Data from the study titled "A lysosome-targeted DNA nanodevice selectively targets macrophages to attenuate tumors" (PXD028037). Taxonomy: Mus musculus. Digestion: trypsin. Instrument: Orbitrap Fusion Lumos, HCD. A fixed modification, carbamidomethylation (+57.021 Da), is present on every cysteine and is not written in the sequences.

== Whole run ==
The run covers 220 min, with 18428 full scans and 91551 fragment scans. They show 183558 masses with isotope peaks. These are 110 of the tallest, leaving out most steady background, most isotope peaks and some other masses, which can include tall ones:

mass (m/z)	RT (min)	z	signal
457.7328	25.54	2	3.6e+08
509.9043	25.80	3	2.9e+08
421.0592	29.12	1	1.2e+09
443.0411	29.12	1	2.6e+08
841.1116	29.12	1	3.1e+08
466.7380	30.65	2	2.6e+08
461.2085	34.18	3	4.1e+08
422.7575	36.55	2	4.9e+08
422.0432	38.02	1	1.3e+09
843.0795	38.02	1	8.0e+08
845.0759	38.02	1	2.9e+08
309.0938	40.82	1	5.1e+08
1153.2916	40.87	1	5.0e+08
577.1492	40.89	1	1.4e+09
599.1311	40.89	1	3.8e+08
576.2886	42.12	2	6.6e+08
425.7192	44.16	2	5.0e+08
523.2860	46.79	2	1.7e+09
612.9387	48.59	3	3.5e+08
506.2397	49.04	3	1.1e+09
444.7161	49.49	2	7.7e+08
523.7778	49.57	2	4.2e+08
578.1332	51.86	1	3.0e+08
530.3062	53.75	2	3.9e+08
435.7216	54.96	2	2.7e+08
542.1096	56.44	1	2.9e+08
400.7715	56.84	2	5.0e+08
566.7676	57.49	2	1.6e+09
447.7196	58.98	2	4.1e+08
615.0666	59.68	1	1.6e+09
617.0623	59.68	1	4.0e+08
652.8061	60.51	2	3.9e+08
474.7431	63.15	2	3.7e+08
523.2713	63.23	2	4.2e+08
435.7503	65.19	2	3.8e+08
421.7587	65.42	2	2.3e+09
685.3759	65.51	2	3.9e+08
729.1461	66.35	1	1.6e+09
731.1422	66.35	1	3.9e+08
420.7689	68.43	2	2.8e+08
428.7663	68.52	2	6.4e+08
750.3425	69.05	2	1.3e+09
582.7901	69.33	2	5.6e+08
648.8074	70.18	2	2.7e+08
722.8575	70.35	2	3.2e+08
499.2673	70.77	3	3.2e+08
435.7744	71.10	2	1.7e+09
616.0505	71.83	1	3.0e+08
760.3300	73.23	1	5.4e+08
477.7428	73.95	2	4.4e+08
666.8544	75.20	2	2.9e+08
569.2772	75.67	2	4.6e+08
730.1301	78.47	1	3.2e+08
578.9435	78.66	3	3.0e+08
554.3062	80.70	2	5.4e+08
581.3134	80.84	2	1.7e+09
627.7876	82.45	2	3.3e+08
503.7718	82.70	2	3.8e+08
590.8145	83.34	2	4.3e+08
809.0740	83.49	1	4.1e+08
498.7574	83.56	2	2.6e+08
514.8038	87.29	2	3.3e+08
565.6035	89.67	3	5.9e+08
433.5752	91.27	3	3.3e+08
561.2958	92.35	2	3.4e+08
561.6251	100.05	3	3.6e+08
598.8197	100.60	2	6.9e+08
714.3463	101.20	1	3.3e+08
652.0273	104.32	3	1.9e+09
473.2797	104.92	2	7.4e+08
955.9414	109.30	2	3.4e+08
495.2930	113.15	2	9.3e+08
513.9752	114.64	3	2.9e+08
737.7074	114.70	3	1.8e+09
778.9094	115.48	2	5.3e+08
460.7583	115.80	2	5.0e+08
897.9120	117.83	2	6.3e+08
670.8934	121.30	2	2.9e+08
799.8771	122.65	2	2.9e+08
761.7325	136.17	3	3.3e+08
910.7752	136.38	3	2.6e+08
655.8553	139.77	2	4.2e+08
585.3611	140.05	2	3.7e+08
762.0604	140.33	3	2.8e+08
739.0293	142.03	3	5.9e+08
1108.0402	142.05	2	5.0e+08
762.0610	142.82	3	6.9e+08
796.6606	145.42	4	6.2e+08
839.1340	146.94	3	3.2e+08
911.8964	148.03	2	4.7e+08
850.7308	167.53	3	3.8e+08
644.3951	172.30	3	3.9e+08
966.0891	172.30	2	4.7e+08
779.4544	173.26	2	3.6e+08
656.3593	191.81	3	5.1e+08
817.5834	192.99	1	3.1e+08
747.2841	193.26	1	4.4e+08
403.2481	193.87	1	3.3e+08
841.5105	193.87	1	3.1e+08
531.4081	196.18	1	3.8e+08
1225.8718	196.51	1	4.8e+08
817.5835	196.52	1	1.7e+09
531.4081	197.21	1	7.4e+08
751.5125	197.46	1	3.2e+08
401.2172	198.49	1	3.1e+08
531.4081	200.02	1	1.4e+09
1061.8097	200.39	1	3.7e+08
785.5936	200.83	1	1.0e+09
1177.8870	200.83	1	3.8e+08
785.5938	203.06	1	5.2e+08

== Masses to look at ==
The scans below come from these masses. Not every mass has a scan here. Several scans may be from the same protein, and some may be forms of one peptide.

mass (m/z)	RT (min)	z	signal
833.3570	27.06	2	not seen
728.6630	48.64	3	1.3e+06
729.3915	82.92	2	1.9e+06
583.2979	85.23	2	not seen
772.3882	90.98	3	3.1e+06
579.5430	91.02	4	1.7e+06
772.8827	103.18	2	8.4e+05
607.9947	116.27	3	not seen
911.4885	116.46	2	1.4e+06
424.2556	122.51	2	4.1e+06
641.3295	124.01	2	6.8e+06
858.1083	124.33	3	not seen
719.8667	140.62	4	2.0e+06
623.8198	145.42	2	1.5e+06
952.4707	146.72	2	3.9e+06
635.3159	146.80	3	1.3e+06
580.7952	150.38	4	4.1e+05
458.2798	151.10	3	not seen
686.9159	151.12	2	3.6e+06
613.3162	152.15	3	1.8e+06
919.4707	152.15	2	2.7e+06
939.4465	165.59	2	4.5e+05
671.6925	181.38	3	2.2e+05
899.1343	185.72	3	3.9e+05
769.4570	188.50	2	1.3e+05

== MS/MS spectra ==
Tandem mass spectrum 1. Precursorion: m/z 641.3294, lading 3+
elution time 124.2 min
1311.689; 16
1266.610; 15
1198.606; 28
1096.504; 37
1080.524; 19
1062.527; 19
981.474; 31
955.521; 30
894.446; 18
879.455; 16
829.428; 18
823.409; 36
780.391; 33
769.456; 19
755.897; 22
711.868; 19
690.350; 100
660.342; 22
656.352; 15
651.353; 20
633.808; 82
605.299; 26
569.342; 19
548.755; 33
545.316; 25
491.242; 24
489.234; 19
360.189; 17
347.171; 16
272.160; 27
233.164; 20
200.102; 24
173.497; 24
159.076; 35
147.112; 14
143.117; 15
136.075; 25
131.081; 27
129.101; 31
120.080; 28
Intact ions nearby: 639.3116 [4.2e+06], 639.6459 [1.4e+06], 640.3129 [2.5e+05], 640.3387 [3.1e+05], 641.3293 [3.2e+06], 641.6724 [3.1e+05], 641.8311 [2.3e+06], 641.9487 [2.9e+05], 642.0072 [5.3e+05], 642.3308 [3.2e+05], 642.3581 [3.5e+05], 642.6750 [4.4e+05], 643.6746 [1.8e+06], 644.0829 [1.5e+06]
Identified fragments: [(147.112, "y1"), (545.316, "y4"), (660.342, "y5"), (823.409, "y6"), (894.446, "y7"), (981.474, "y8"), (491.242, "y8 2+"), (1096.504, "y9"), (548.755, "y9 2+"), (605.299, "y10 2+"), (1266.610, "y11"), (633.808, "y11 2+"), (690.350, "y12 2+"), (129.101, "y1-H2O"), (131.081, "int(SA-CO)"), (159.076, "int(SA)"), (136.075, "imm(Y)")]
First choice: EVNSILGIDSAYDQNRK (90%)

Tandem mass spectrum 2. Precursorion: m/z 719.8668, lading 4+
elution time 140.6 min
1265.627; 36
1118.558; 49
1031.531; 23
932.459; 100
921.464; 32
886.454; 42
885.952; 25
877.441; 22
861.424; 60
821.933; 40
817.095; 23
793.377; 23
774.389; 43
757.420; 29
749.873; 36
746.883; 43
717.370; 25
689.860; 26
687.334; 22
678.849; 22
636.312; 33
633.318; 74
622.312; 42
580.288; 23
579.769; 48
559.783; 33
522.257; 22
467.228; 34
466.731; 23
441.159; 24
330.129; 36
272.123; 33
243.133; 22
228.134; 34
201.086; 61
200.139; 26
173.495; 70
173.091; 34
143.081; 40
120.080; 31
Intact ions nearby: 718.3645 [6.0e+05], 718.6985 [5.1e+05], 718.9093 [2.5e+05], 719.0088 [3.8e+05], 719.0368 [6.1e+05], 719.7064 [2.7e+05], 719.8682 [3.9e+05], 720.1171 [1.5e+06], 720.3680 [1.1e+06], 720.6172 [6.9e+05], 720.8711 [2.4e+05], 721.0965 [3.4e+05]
Identified fragments: [(467.228, "y3"), (717.370, "y5"), (774.389, "y6"), (861.424, "y7"), (932.459, "y8"), (466.731, "y8 2+"), (1031.531, "y9"), (1118.558, "y10"), (559.783, "y10 2+"), (1265.627, "y11"), (633.318, "y11 2+"), (689.860, "y12 2+"), (746.883, "y13 2+"), (201.086, "b2"), (330.129, "b3"), (522.257, "b9 2+"), (579.769, "b10 2+"), (636.312, "b11 2+"), (749.873, "b13 2+"), (173.091, "a2"), (200.139, "int(IN-CO)"), (228.134, "int(IN)"), (120.080, "imm(F)")]
First choice: AEEVKQDKDDIINIFSVASGHLYER (99%)

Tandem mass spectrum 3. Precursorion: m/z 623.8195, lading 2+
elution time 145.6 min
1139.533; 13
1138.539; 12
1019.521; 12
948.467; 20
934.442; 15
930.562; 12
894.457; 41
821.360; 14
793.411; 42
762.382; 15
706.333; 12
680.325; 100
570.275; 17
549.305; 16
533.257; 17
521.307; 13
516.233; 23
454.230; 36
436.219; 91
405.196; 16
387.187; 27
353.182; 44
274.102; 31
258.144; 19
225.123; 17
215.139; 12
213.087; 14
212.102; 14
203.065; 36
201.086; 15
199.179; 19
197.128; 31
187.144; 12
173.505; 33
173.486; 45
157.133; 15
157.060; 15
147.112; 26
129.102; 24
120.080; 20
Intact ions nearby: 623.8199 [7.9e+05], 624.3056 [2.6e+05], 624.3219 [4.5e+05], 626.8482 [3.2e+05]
Identified fragments: [(147.112, "y1"), (405.196, "y3"), (533.257, "y4"), (680.325, "y5"), (793.411, "y6"), (894.457, "y7"), (225.123, "b2"), (353.182, "b3"), (454.230, "b4"), (129.102, "y1-H2O"), (258.144, "y2-H2O"), (387.187, "y3-H2O"), (516.233, "y4-NH3"), (436.219, "b4-H2O"), (549.305, "b5-H2O"), (197.128, "a2"), (187.144, "int(TL-CO)"), (215.139, "int(TL)"), (120.080, "imm(F)")]
First choice: [Gln->pyro-Glu]-QLQTLFQEEK (99%)

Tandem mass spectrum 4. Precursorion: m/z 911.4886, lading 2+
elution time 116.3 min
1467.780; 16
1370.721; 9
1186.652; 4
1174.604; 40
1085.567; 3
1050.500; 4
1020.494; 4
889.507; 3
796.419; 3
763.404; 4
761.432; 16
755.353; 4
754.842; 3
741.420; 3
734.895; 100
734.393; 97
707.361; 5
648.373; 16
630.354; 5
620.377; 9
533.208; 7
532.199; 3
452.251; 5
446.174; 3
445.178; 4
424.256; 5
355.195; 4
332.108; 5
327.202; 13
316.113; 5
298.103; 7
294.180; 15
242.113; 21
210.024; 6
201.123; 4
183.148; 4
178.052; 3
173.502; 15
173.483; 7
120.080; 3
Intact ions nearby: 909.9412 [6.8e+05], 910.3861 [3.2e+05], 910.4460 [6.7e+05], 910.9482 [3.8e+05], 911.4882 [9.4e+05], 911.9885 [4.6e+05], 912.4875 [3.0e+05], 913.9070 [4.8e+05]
Identified fragments: [(761.432, "y7"), (1174.604, "y12"), (1370.721, "y14"), (1467.780, "y15"), (734.393, "y15 2+"), (242.113, "b3"), (355.195, "b4"), (452.251, "b5"), (648.373, "b7"), (327.202, "a4"), (424.256, "a5"), (620.377, "a7"), (294.180, "int(PPV)"), (734.895, "y15 2+ isotope")]
First choice: SGPLPPVPMGGAPPPPTPR (90%)

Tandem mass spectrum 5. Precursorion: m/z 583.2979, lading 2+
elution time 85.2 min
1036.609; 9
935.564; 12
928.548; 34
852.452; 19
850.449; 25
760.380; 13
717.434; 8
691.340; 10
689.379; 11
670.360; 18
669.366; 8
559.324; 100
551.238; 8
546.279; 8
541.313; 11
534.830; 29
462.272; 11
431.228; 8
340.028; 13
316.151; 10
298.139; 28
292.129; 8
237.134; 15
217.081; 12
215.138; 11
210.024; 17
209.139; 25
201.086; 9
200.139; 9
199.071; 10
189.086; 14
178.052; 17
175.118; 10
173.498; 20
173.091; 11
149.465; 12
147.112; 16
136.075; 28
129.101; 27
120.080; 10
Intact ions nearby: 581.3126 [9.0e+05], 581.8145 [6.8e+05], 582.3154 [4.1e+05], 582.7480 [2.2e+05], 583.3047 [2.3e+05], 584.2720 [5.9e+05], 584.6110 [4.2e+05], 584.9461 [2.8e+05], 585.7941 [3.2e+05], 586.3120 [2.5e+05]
Identified fragments: [(147.112, "y1"), (462.272, "y4"), (559.324, "y5"), (850.449, "y7"), (217.081, "b2"), (316.151, "b3"), (129.101, "y1-H2O"), (670.360, "y6-NH3"), (199.071, "b2-H2O"), (298.139, "b3-H2O"), (189.086, "a2"), (292.129, "int(YQ)"), (120.080, "imm(F)"), (136.075, "imm(Y)")]
First choice: DTVYQPPAFK (99%)

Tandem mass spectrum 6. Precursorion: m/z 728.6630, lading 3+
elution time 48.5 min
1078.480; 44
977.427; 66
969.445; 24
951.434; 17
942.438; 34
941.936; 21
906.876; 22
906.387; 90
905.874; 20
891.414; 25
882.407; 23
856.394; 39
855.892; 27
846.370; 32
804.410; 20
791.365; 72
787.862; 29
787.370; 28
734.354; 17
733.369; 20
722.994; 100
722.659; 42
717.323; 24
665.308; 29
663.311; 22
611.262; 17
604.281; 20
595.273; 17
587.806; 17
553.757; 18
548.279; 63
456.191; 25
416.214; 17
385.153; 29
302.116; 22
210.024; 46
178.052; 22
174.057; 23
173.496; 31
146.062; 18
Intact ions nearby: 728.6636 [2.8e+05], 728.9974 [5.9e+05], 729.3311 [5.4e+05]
Identified fragments: [(548.279, "y5"), (663.311, "y6"), (734.354, "y7"), (791.365, "y8"), (906.387, "y9"), (977.427, "y10"), (1078.480, "y11"), (787.370, "y16 2+"), (855.892, "y17 2+"), (891.414, "y18 2+"), (941.936, "y19 2+"), (174.057, "b1"), (302.116, "b2"), (611.262, "b5"), (882.407, "b8"), (969.445, "b9"), (553.757, "b10 2+"), (604.281, "b11 2+"), (717.323, "y7-NH3"), (385.153, "b3-H2O"), (456.191, "b4-H2O"), (951.434, "b9-H2O"), (595.273, "b11-H2O 2+"), (146.062, "a1"), (722.659, "precursor-H2O 3+"), (722.994, "precursor-NH3 3+"), (856.394, "y17 2+ isotope"), (942.438, "y19 2+ isotope")]
First choice: [Acetyl]-MQTAHTGLSHTADGADGQTSR (99%)

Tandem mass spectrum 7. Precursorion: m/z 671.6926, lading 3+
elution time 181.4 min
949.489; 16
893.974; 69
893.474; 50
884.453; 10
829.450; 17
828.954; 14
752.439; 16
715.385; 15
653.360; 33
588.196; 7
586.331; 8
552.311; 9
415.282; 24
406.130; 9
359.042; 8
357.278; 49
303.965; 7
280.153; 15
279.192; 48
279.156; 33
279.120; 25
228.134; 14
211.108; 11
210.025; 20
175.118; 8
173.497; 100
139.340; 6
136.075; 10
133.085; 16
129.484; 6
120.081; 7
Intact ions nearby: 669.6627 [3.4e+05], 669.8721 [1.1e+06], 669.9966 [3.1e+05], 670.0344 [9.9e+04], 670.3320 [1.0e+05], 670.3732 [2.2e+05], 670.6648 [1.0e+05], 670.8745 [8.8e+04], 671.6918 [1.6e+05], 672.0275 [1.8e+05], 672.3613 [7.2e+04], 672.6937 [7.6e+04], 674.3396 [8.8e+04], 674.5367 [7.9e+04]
Identified fragments: [(175.118, "y1"), (552.311, "y4"), (653.360, "y5"), (752.439, "y6"), (715.385, "y13 2+"), (828.954, "y15 2+"), (893.474, "y16 2+"), (228.134, "b2"), (884.453, "y16-H2O 2+"), (211.108, "b2-NH3"), (136.075, "imm(Y)"), (829.450, "y15 2+ isotope"), (893.974, "y16 2+ isotope")]
First choice: VQENLLASGVDLVTYITR with a sodium ion in place of a proton (+21.982 Da) (unlocalised) (40%)

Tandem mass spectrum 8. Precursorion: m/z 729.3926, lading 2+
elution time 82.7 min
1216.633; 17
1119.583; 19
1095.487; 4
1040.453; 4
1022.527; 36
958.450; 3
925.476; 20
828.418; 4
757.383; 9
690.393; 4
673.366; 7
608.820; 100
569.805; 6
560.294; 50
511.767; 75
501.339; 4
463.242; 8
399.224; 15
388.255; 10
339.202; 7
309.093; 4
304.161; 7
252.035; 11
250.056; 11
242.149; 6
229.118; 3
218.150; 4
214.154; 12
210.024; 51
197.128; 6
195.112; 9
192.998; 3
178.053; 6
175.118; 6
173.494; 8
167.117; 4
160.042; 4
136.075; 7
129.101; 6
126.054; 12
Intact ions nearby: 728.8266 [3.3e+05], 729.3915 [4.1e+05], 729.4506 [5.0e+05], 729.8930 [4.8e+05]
Identified fragments: [(175.118, "y1"), (304.161, "y2"), (757.383, "y6"), (828.418, "y7"), (925.476, "y8"), (463.242, "y8 2+"), (1022.527, "y9"), (511.767, "y9 2+"), (1119.583, "y10"), (560.294, "y10 2+"), (1216.633, "y11"), (608.820, "y11 2+"), (242.149, "b2"), (339.202, "b3"), (214.154, "a2"), (167.117, "int(PP-CO)"), (195.112, "int(PP)")]
First choice: QLPPPPAPINEER (99%)

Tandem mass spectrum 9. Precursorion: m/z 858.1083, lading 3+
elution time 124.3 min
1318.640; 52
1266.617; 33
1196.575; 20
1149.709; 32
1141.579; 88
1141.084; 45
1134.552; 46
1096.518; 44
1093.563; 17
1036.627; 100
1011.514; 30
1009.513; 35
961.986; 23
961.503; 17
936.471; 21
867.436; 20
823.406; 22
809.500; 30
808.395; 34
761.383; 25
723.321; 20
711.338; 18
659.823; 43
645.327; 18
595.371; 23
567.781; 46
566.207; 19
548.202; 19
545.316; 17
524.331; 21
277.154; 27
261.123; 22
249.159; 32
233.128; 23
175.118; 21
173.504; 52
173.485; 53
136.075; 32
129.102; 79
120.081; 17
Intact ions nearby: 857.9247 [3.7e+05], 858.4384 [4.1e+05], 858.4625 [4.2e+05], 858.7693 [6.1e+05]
Against scan 1, the neutral mass is about 650.34 Da heavier. The peaks in common include that scan's y4, y6, y9 and y11.
Identified fragments: [(545.316, "y4"), (823.406, "y6"), (1096.518, "y9"), (1266.617, "y11"), (961.503, "y17 2+"), (1141.084, "y20 2+"), (129.102, "y1-H2O"), (136.075, "imm(Y)"), (1141.579, "y20 2+ isotope")]
First choice: KYPYVEVNSILGIDSAYDQNRK (90%)

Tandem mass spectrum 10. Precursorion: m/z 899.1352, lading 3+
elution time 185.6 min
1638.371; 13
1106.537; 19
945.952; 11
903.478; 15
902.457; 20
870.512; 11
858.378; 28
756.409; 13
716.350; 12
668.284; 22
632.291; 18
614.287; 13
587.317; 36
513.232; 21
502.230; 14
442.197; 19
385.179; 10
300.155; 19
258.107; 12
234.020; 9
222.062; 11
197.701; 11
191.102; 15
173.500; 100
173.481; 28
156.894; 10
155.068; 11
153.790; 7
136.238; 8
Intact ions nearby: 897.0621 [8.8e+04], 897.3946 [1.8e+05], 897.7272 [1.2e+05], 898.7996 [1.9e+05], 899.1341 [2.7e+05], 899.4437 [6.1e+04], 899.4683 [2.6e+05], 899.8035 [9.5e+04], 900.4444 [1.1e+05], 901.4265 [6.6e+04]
Identified fragments: [(191.102, "y2"), (632.291, "y6"), (858.378, "y8"), (300.155, "b3"), (756.409, "b7")]
First choice: LDALTELLGTALQQQQLPEPSQEAT isolated at M+1 (60%)

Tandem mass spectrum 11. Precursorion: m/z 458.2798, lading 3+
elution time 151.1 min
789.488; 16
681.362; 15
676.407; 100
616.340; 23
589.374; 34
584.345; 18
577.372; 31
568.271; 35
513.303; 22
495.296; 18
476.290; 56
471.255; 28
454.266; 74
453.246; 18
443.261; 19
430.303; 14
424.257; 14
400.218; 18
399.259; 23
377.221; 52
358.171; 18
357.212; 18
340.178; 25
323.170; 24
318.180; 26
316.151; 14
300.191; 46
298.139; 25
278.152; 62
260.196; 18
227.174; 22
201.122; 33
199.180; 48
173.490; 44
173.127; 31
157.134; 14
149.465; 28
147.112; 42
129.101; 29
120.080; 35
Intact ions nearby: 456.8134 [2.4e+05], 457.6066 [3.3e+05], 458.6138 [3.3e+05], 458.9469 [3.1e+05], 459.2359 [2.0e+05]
Identified fragments: [(147.112, "y1"), (278.152, "y2"), (377.221, "y3"), (476.290, "y4"), (589.374, "y5"), (676.407, "y6"), (789.488, "y7"), (227.174, "b2"), (513.303, "b6"), (584.345, "b7"), (129.101, "y1-H2O"), (495.296, "b6-H2O"), (199.180, "a2"), (300.191, "int(SLV)"), (399.259, "int(SLVV)")]
First choice: ILAASGALSLVVMK (99%)

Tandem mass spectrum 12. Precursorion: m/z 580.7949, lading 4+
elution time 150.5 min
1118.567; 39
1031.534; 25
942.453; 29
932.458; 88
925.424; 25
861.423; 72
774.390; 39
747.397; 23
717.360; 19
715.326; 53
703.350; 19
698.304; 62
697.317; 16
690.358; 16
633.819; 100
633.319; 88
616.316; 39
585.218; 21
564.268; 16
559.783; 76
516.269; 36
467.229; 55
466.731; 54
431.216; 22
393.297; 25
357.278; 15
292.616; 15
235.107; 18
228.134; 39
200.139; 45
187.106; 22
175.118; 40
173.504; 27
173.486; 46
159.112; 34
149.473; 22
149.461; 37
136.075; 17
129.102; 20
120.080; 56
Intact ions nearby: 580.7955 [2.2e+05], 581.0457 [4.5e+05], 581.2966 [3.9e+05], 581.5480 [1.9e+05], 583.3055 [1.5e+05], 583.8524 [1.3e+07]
Against scan 2, the neutral mass is about 556.29 Da lighter. Recurring here: scan 2's y6, y7, y8, y8 2+, y9, y10, y10 2+ and y11 2+.
Identified fragments: [(175.118, "y1"), (467.229, "y3"), (717.360, "y5"), (774.390, "y6"), (861.423, "y7"), (431.216, "y7 2+"), (932.458, "y8"), (466.731, "y8 2+"), (1031.534, "y9"), (516.269, "y9 2+"), (1118.567, "y10"), (559.783, "y10 2+"), (633.319, "y11 2+"), (715.326, "b6"), (942.453, "b8"), (235.107, "b4-H2O 2+"), (585.218, "b5-NH3"), (292.616, "b5-H2O 2+"), (697.317, "b6-H2O"), (698.304, "b6-NH3"), (925.424, "b8-NH3"), (159.112, "int(SV-CO)"), (187.106, "int(SV)"), (200.139, "int(IN-CO)"), (228.134, "int(IN)"), (120.080, "imm(F)"), (136.075, "imm(Y)"), (633.819, "y11 2+ isotope")]
First choice: QDKDDIINIFSVASGHLYER (99%)

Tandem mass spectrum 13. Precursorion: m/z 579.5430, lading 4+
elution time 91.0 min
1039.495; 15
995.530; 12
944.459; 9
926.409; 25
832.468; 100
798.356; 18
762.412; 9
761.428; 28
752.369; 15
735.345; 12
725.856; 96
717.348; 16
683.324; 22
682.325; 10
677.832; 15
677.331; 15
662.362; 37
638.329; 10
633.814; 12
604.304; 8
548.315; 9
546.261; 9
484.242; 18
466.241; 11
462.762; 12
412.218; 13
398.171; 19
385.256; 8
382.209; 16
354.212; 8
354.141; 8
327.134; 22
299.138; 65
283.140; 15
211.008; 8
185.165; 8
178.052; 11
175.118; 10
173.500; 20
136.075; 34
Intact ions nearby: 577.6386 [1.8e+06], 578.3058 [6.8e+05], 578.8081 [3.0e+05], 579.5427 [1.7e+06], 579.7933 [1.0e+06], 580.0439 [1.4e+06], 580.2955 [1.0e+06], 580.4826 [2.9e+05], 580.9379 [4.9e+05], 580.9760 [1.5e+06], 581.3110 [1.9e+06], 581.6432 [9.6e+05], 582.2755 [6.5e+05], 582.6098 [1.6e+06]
Identified fragments: [(175.118, "y1"), (546.261, "y4"), (683.324, "y5"), (798.356, "y6"), (926.409, "y7"), (1039.495, "y8"), (633.814, "y10 2+"), (677.331, "y11 2+"), (725.856, "y12 2+"), (484.242, "y12 3+"), (283.140, "b4"), (382.209, "b5"), (638.329, "b7"), (752.369, "b8"), (717.348, "y12-NH3 2+"), (735.345, "b8-NH3"), (354.212, "a5"), (299.138, "int(PSN)"), (412.218, "int(NIPS)"), (677.832, "y11 2+ isotope")]
First choice: GGPAVQQNIPSNLLQDHENQR (99%)
Probably mixed in: YYAVNYPLR/2 at m/z 579.80, with b2 327.134, y3 385.256, b3 398.171, y5 662.362, y6 761.428, y7 832.468, y8 995.530

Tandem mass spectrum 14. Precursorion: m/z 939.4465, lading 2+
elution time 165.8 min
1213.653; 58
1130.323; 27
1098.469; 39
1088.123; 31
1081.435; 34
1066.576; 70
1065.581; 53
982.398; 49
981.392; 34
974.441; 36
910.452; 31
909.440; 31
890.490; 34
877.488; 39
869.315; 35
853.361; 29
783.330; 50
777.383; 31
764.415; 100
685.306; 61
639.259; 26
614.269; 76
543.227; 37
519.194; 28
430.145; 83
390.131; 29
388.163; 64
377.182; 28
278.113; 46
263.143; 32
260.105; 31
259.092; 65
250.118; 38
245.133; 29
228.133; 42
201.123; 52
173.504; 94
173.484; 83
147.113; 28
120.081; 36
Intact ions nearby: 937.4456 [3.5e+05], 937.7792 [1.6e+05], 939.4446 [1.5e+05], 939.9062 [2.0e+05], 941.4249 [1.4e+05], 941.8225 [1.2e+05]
Identified fragments: [(147.113, "y1"), (764.415, "y8"), (877.488, "y9"), (1065.581, "y11"), (390.131, "b3"), (120.081, "imm(F)"), (1066.576, "y11 isotope")]
First choice: EMEEFFSTLGSLTTGTK (90%)

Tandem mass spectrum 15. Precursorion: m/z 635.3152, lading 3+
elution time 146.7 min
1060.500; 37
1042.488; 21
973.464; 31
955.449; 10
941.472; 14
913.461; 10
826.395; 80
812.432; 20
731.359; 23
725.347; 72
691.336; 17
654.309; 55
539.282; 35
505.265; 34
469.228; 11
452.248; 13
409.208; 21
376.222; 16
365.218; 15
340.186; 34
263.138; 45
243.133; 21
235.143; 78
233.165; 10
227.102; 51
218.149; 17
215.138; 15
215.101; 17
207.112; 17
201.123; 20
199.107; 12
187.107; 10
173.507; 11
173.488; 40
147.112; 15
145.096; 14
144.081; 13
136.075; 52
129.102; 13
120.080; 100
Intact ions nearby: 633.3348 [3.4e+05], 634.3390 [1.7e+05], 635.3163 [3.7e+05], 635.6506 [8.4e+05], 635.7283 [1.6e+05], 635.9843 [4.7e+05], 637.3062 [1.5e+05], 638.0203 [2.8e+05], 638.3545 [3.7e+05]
Identified fragments: [(147.112, "y1"), (218.149, "y2"), (365.218, "y3"), (452.248, "y4"), (539.282, "y5"), (654.309, "y6"), (725.347, "y7"), (826.395, "y8"), (973.464, "y9"), (1060.500, "y10"), (263.138, "b2"), (376.222, "b3"), (505.265, "b4"), (731.359, "b6"), (129.102, "y1-H2O"), (201.123, "y2-NH3"), (955.449, "y9-H2O"), (1042.488, "y10-H2O"), (691.336, "y13-H2O 2+"), (913.461, "b8-H2O"), (235.143, "a2"), (199.107, "int(EP-CO)"), (215.138, "int(LE-CO)"), (227.102, "int(EP)"), (243.133, "int(LE)"), (340.186, "int(LEP)"), (469.228, "int(LEPE)"), (120.080, "imm(F)"), (136.075, "imm(Y)")]
First choice: YVLEPEISFTADSSFAK (99%)

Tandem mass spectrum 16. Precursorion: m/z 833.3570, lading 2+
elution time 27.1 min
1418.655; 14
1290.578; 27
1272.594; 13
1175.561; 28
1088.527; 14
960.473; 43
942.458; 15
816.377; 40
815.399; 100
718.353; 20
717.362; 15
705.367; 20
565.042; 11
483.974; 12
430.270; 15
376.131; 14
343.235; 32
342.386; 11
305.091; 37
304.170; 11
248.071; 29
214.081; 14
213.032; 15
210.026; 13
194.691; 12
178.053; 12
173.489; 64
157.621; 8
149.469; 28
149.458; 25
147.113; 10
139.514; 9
Identified fragments: [(147.113, "y1"), (343.235, "y3"), (430.270, "y4"), (960.473, "y9"), (1088.527, "y10"), (1175.561, "y11"), (1290.578, "y12"), (1418.655, "y14"), (248.071, "b2"), (305.091, "b3"), (376.131, "b4"), (942.458, "y9-H2O"), (1272.594, "y12-H2O")]
First choice: SCGADSQSENEASPVK (99%)

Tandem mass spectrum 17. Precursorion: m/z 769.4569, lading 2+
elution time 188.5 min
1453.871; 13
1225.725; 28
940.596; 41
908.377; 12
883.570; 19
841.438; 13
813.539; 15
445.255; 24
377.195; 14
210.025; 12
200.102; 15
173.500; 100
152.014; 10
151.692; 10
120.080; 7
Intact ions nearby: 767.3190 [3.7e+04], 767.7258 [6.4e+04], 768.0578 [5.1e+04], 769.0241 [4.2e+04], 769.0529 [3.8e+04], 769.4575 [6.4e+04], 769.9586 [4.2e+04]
Identified fragments: [(883.570, "y8"), (940.596, "y9"), (1225.725, "y12"), (200.102, "b3")]
First choice: AAGLGDLGAALLQLVR (90%)

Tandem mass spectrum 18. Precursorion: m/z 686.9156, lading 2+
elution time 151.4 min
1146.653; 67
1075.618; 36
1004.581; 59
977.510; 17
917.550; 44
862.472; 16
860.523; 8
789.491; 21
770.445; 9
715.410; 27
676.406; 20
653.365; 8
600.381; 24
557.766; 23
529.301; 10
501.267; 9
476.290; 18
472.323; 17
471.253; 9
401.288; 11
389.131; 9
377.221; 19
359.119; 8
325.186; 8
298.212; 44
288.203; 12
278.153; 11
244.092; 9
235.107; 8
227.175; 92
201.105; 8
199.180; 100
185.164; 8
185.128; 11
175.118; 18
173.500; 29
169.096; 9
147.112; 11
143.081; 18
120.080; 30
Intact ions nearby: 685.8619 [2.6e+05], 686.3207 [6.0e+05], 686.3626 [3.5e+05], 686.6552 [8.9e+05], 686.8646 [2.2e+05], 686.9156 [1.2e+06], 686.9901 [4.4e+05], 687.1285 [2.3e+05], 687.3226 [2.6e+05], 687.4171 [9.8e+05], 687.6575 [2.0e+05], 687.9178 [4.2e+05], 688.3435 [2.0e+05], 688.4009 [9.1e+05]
Same neutral mass as scan 11, at another charge and at about the same time. Shared peaks include that scan's b2, y1, y2, y3, y4, y6 and y7.
Identified fragments: [(147.112, "y1"), (278.153, "y2"), (377.221, "y3"), (476.290, "y4"), (676.406, "y6"), (789.491, "y7"), (860.523, "y8"), (917.550, "y9"), (1004.581, "y10"), (1075.618, "y11"), (1146.653, "y12"), (227.175, "b2"), (298.212, "b3"), (199.180, "a2"), (143.081, "int(AA)"), (185.128, "int(LA)")]
First choice: ILAASGALSLVVMK (99%)

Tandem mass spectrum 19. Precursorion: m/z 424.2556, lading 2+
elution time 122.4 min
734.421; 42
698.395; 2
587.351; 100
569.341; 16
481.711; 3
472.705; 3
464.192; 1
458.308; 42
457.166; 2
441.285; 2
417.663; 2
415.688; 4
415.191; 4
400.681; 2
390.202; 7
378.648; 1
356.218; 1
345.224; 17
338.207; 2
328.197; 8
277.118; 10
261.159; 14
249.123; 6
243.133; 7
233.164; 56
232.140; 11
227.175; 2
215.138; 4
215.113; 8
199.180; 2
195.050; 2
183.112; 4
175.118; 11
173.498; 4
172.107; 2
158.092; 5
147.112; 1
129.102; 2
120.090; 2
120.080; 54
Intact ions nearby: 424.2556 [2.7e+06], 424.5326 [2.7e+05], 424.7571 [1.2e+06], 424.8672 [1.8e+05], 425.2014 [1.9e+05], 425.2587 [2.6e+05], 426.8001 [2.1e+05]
Identified fragments: [(175.118, "y1"), (232.140, "y2"), (345.224, "y3"), (458.308, "y4"), (587.351, "y5"), (734.421, "y6"), (261.159, "b2"), (390.202, "b3"), (158.092, "y1-NH3"), (215.113, "y2-NH3"), (328.197, "y3-NH3"), (441.285, "y4-NH3"), (569.341, "y5-H2O"), (233.164, "a2"), (199.180, "int(LL-CO)"), (215.138, "int(EL-CO)"), (227.175, "int(LL)"), (243.133, "int(EL)"), (249.123, "int(FE-CO)"), (277.118, "int(FE)"), (338.207, "int(ELL-H2O)"), (356.218, "int(ELL)"), (120.080, "imm(F)")]
First choice: LFELLGR (99%)

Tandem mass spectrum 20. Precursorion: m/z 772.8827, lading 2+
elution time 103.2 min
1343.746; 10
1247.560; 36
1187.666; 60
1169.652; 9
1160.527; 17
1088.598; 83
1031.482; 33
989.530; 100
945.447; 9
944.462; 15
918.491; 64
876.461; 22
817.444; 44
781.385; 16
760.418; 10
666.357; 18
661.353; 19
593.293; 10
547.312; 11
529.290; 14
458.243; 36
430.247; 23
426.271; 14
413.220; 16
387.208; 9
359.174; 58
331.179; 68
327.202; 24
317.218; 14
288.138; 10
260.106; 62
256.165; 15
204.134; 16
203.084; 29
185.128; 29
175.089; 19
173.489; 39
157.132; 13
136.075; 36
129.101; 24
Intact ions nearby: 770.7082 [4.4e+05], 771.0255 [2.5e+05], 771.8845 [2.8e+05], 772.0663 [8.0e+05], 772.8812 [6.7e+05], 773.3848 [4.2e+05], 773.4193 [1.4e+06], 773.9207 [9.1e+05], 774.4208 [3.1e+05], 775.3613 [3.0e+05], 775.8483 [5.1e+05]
Identified fragments: [(666.357, "y5"), (781.385, "y6"), (944.462, "y7"), (1031.482, "y8"), (1160.527, "y9"), (1247.560, "y10"), (185.128, "b2"), (157.132, "a2"), (136.075, "imm(Y)")]
First choice: LAISESYDTYINR (99%)
Probably mixed in: AMGVVVATGVNTEIGK/2 at m/z 773.42, with b2 203.084, y2 204.134, b3 260.106, y3 317.218, b4 359.174, b5 458.243, y5 547.312, y6 661.353, y7 760.418, y8 817.444, y9 918.491, y10 989.530, y11 1088.598, y12 1187.666

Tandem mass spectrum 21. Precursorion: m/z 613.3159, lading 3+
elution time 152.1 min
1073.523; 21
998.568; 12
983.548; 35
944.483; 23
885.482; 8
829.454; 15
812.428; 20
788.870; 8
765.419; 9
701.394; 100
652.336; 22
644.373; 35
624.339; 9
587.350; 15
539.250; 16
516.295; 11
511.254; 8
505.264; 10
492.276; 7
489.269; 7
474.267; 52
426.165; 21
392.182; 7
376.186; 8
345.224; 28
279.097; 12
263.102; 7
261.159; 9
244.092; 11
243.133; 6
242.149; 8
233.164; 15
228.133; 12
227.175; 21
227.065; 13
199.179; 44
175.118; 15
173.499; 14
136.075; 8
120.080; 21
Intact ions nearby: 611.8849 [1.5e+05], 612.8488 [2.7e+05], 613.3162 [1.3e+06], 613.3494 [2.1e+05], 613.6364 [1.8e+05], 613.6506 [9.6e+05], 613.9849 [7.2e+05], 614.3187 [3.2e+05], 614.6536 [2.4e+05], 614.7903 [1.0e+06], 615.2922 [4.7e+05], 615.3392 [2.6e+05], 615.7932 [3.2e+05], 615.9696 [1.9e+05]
Identified fragments: [(175.118, "y1"), (345.224, "y3"), (474.267, "y4"), (587.350, "y5"), (644.373, "y6"), (701.394, "y7"), (829.454, "y8"), (944.483, "y9"), (1073.523, "y10"), (227.175, "b2"), (505.264, "b4"), (652.336, "b5"), (765.419, "b6"), (812.428, "y8-NH3"), (199.179, "a2"), (624.339, "a5"), (228.133, "int(GGL)"), (233.164, "int(FI-CO)"), (243.133, "int(IE)"), (244.092, "int(DQ)"), (261.159, "int(FI)"), (263.102, "int(DF)"), (279.097, "int(YD)"), (376.186, "int(DFI)"), (392.182, "int(IYD)"), (426.165, "int(YDF)"), (539.250, "int(IYDF)"), (120.080, "imm(F)"), (136.075, "imm(Y)")]
First choice: LIYDFIEDQGGLEAVR (99%)

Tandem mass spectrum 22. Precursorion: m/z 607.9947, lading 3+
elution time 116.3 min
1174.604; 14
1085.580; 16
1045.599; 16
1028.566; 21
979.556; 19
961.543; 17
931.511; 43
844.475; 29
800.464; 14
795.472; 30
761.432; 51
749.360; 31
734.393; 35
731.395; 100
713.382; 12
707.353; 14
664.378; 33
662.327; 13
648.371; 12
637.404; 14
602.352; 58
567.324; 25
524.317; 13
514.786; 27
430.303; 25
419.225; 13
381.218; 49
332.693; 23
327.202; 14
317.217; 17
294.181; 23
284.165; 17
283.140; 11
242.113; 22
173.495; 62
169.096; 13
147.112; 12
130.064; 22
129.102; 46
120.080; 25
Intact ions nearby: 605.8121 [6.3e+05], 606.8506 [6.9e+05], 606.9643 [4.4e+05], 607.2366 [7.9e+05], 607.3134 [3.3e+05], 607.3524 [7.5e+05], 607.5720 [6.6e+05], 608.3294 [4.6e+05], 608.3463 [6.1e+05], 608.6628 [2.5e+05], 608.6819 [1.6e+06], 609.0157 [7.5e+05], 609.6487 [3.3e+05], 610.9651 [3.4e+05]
The same neutral mass as scan 4, in a different charge state and at about the same time. Shared peaks include that scan's b3, b7, y7, y12 and y15 2+.
Identified fragments: [(567.324, "y5"), (284.165, "y5 2+"), (664.378, "y6"), (332.693, "y6 2+"), (761.432, "y7"), (381.218, "y7 2+"), (1174.604, "y12"), (734.393, "y15 2+"), (242.113, "b3"), (648.371, "b7"), (283.140, "int(GGAP)"), (294.181, "int(PPV)")]
First choice: SGPLPPVPMGGAPPPPTPR (90%)
Probably mixed in: LKGPQITGPSLEGDLGLK/3 at m/z 608.35, with y1 147.112, y3 317.217, y4 430.303, b5 524.317, y6 602.352, b6 637.404, y7 731.395, b8 795.472, y8 844.475, y9 931.511, b10 979.556, y10 1028.566, y11 1085.580

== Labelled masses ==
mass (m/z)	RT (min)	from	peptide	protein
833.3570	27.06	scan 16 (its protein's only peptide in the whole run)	SCGADSQSENEASPVK	Zfand3 (rests on one peptide)
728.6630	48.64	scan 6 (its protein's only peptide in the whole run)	[Acetyl]-MQTAHTGLSHTADGADGQTSR	Lage3 (rests on one peptide)
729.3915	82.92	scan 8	QLPPPPAPINEER	Was
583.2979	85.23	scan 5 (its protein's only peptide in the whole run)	DTVYQPPAFK	Nfam1 (rests on one peptide)
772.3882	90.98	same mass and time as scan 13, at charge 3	GGPAVQQNIPSNLLQDHENQR	Was
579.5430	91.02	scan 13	GGPAVQQNIPSNLLQDHENQR	Was
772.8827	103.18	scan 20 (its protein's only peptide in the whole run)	LAISESYDTYINR	Ubash3b (rests on one peptide)
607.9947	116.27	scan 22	SGPLPPVPMGGAPPPPTPR	Was
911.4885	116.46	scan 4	SGPLPPVPMGGAPPPPTPR	Was
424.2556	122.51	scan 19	LFELLGR	Was
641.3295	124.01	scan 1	EVNSILGIDSAYDQNRK	Uggt1
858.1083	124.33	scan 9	KYPYVEVNSILGIDSAYDQNRK	Uggt1
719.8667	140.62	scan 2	AEEVKQDKDDIINIFSVASGHLYER	Uggt1
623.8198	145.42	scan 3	[Gln->pyro-Glu]-QLQTLFQEEK	Uggt1
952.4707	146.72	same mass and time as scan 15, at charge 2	YVLEPEISFTADSSFAK	Uggt1
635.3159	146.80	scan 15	YVLEPEISFTADSSFAK	Uggt1
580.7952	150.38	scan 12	QDKDDIINIFSVASGHLYER	Uggt1
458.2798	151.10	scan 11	ILAASGALSLVVMK	Uggt1
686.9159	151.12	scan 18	ILAASGALSLVVMK	Uggt1
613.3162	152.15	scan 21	LIYDFIEDQGGLEAVR	Was
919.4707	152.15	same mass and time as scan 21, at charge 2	LIYDFIEDQGGLEAVR	Was
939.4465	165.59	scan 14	EMEEFFSTLGSLTTGTK	Arhgap22
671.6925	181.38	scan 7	VQENLLASGVDLVTYITR plus a sodium ion in place of a proton (+21.982 Da), site not determined (only a guess)	Atp6v1c1, if the peptide is right
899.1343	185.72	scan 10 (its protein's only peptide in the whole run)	LDALTELLGTALQQQQLPEPSQEAT isolated at M+1 (uncertain)	Kcnn4, if the peptide is right (rests on one peptide)
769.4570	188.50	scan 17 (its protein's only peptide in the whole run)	AAGLGDLGAALLQLVR	Esrra (rests on one peptide)

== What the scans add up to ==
- Scans 1, 2, 3, 9, 11, 12, 15 and 18: 7 peptides of UDP-glucose:glycoprotein glucosyltransferase 1 (Uggt1, Q6P5E4). These scans cover residues 334-347, 596-617, 1039-1055, 1245-1269 and 1522-1531 of its 1551 residues.
- Scans 4, 8, 13, 19, 21 and 22: 5 peptides of Actin nucleation-promoting factor WAS (Was, P70315). These scans cover residues 16-43, 160-172, 291-306 and 356-374 of its 520 residues.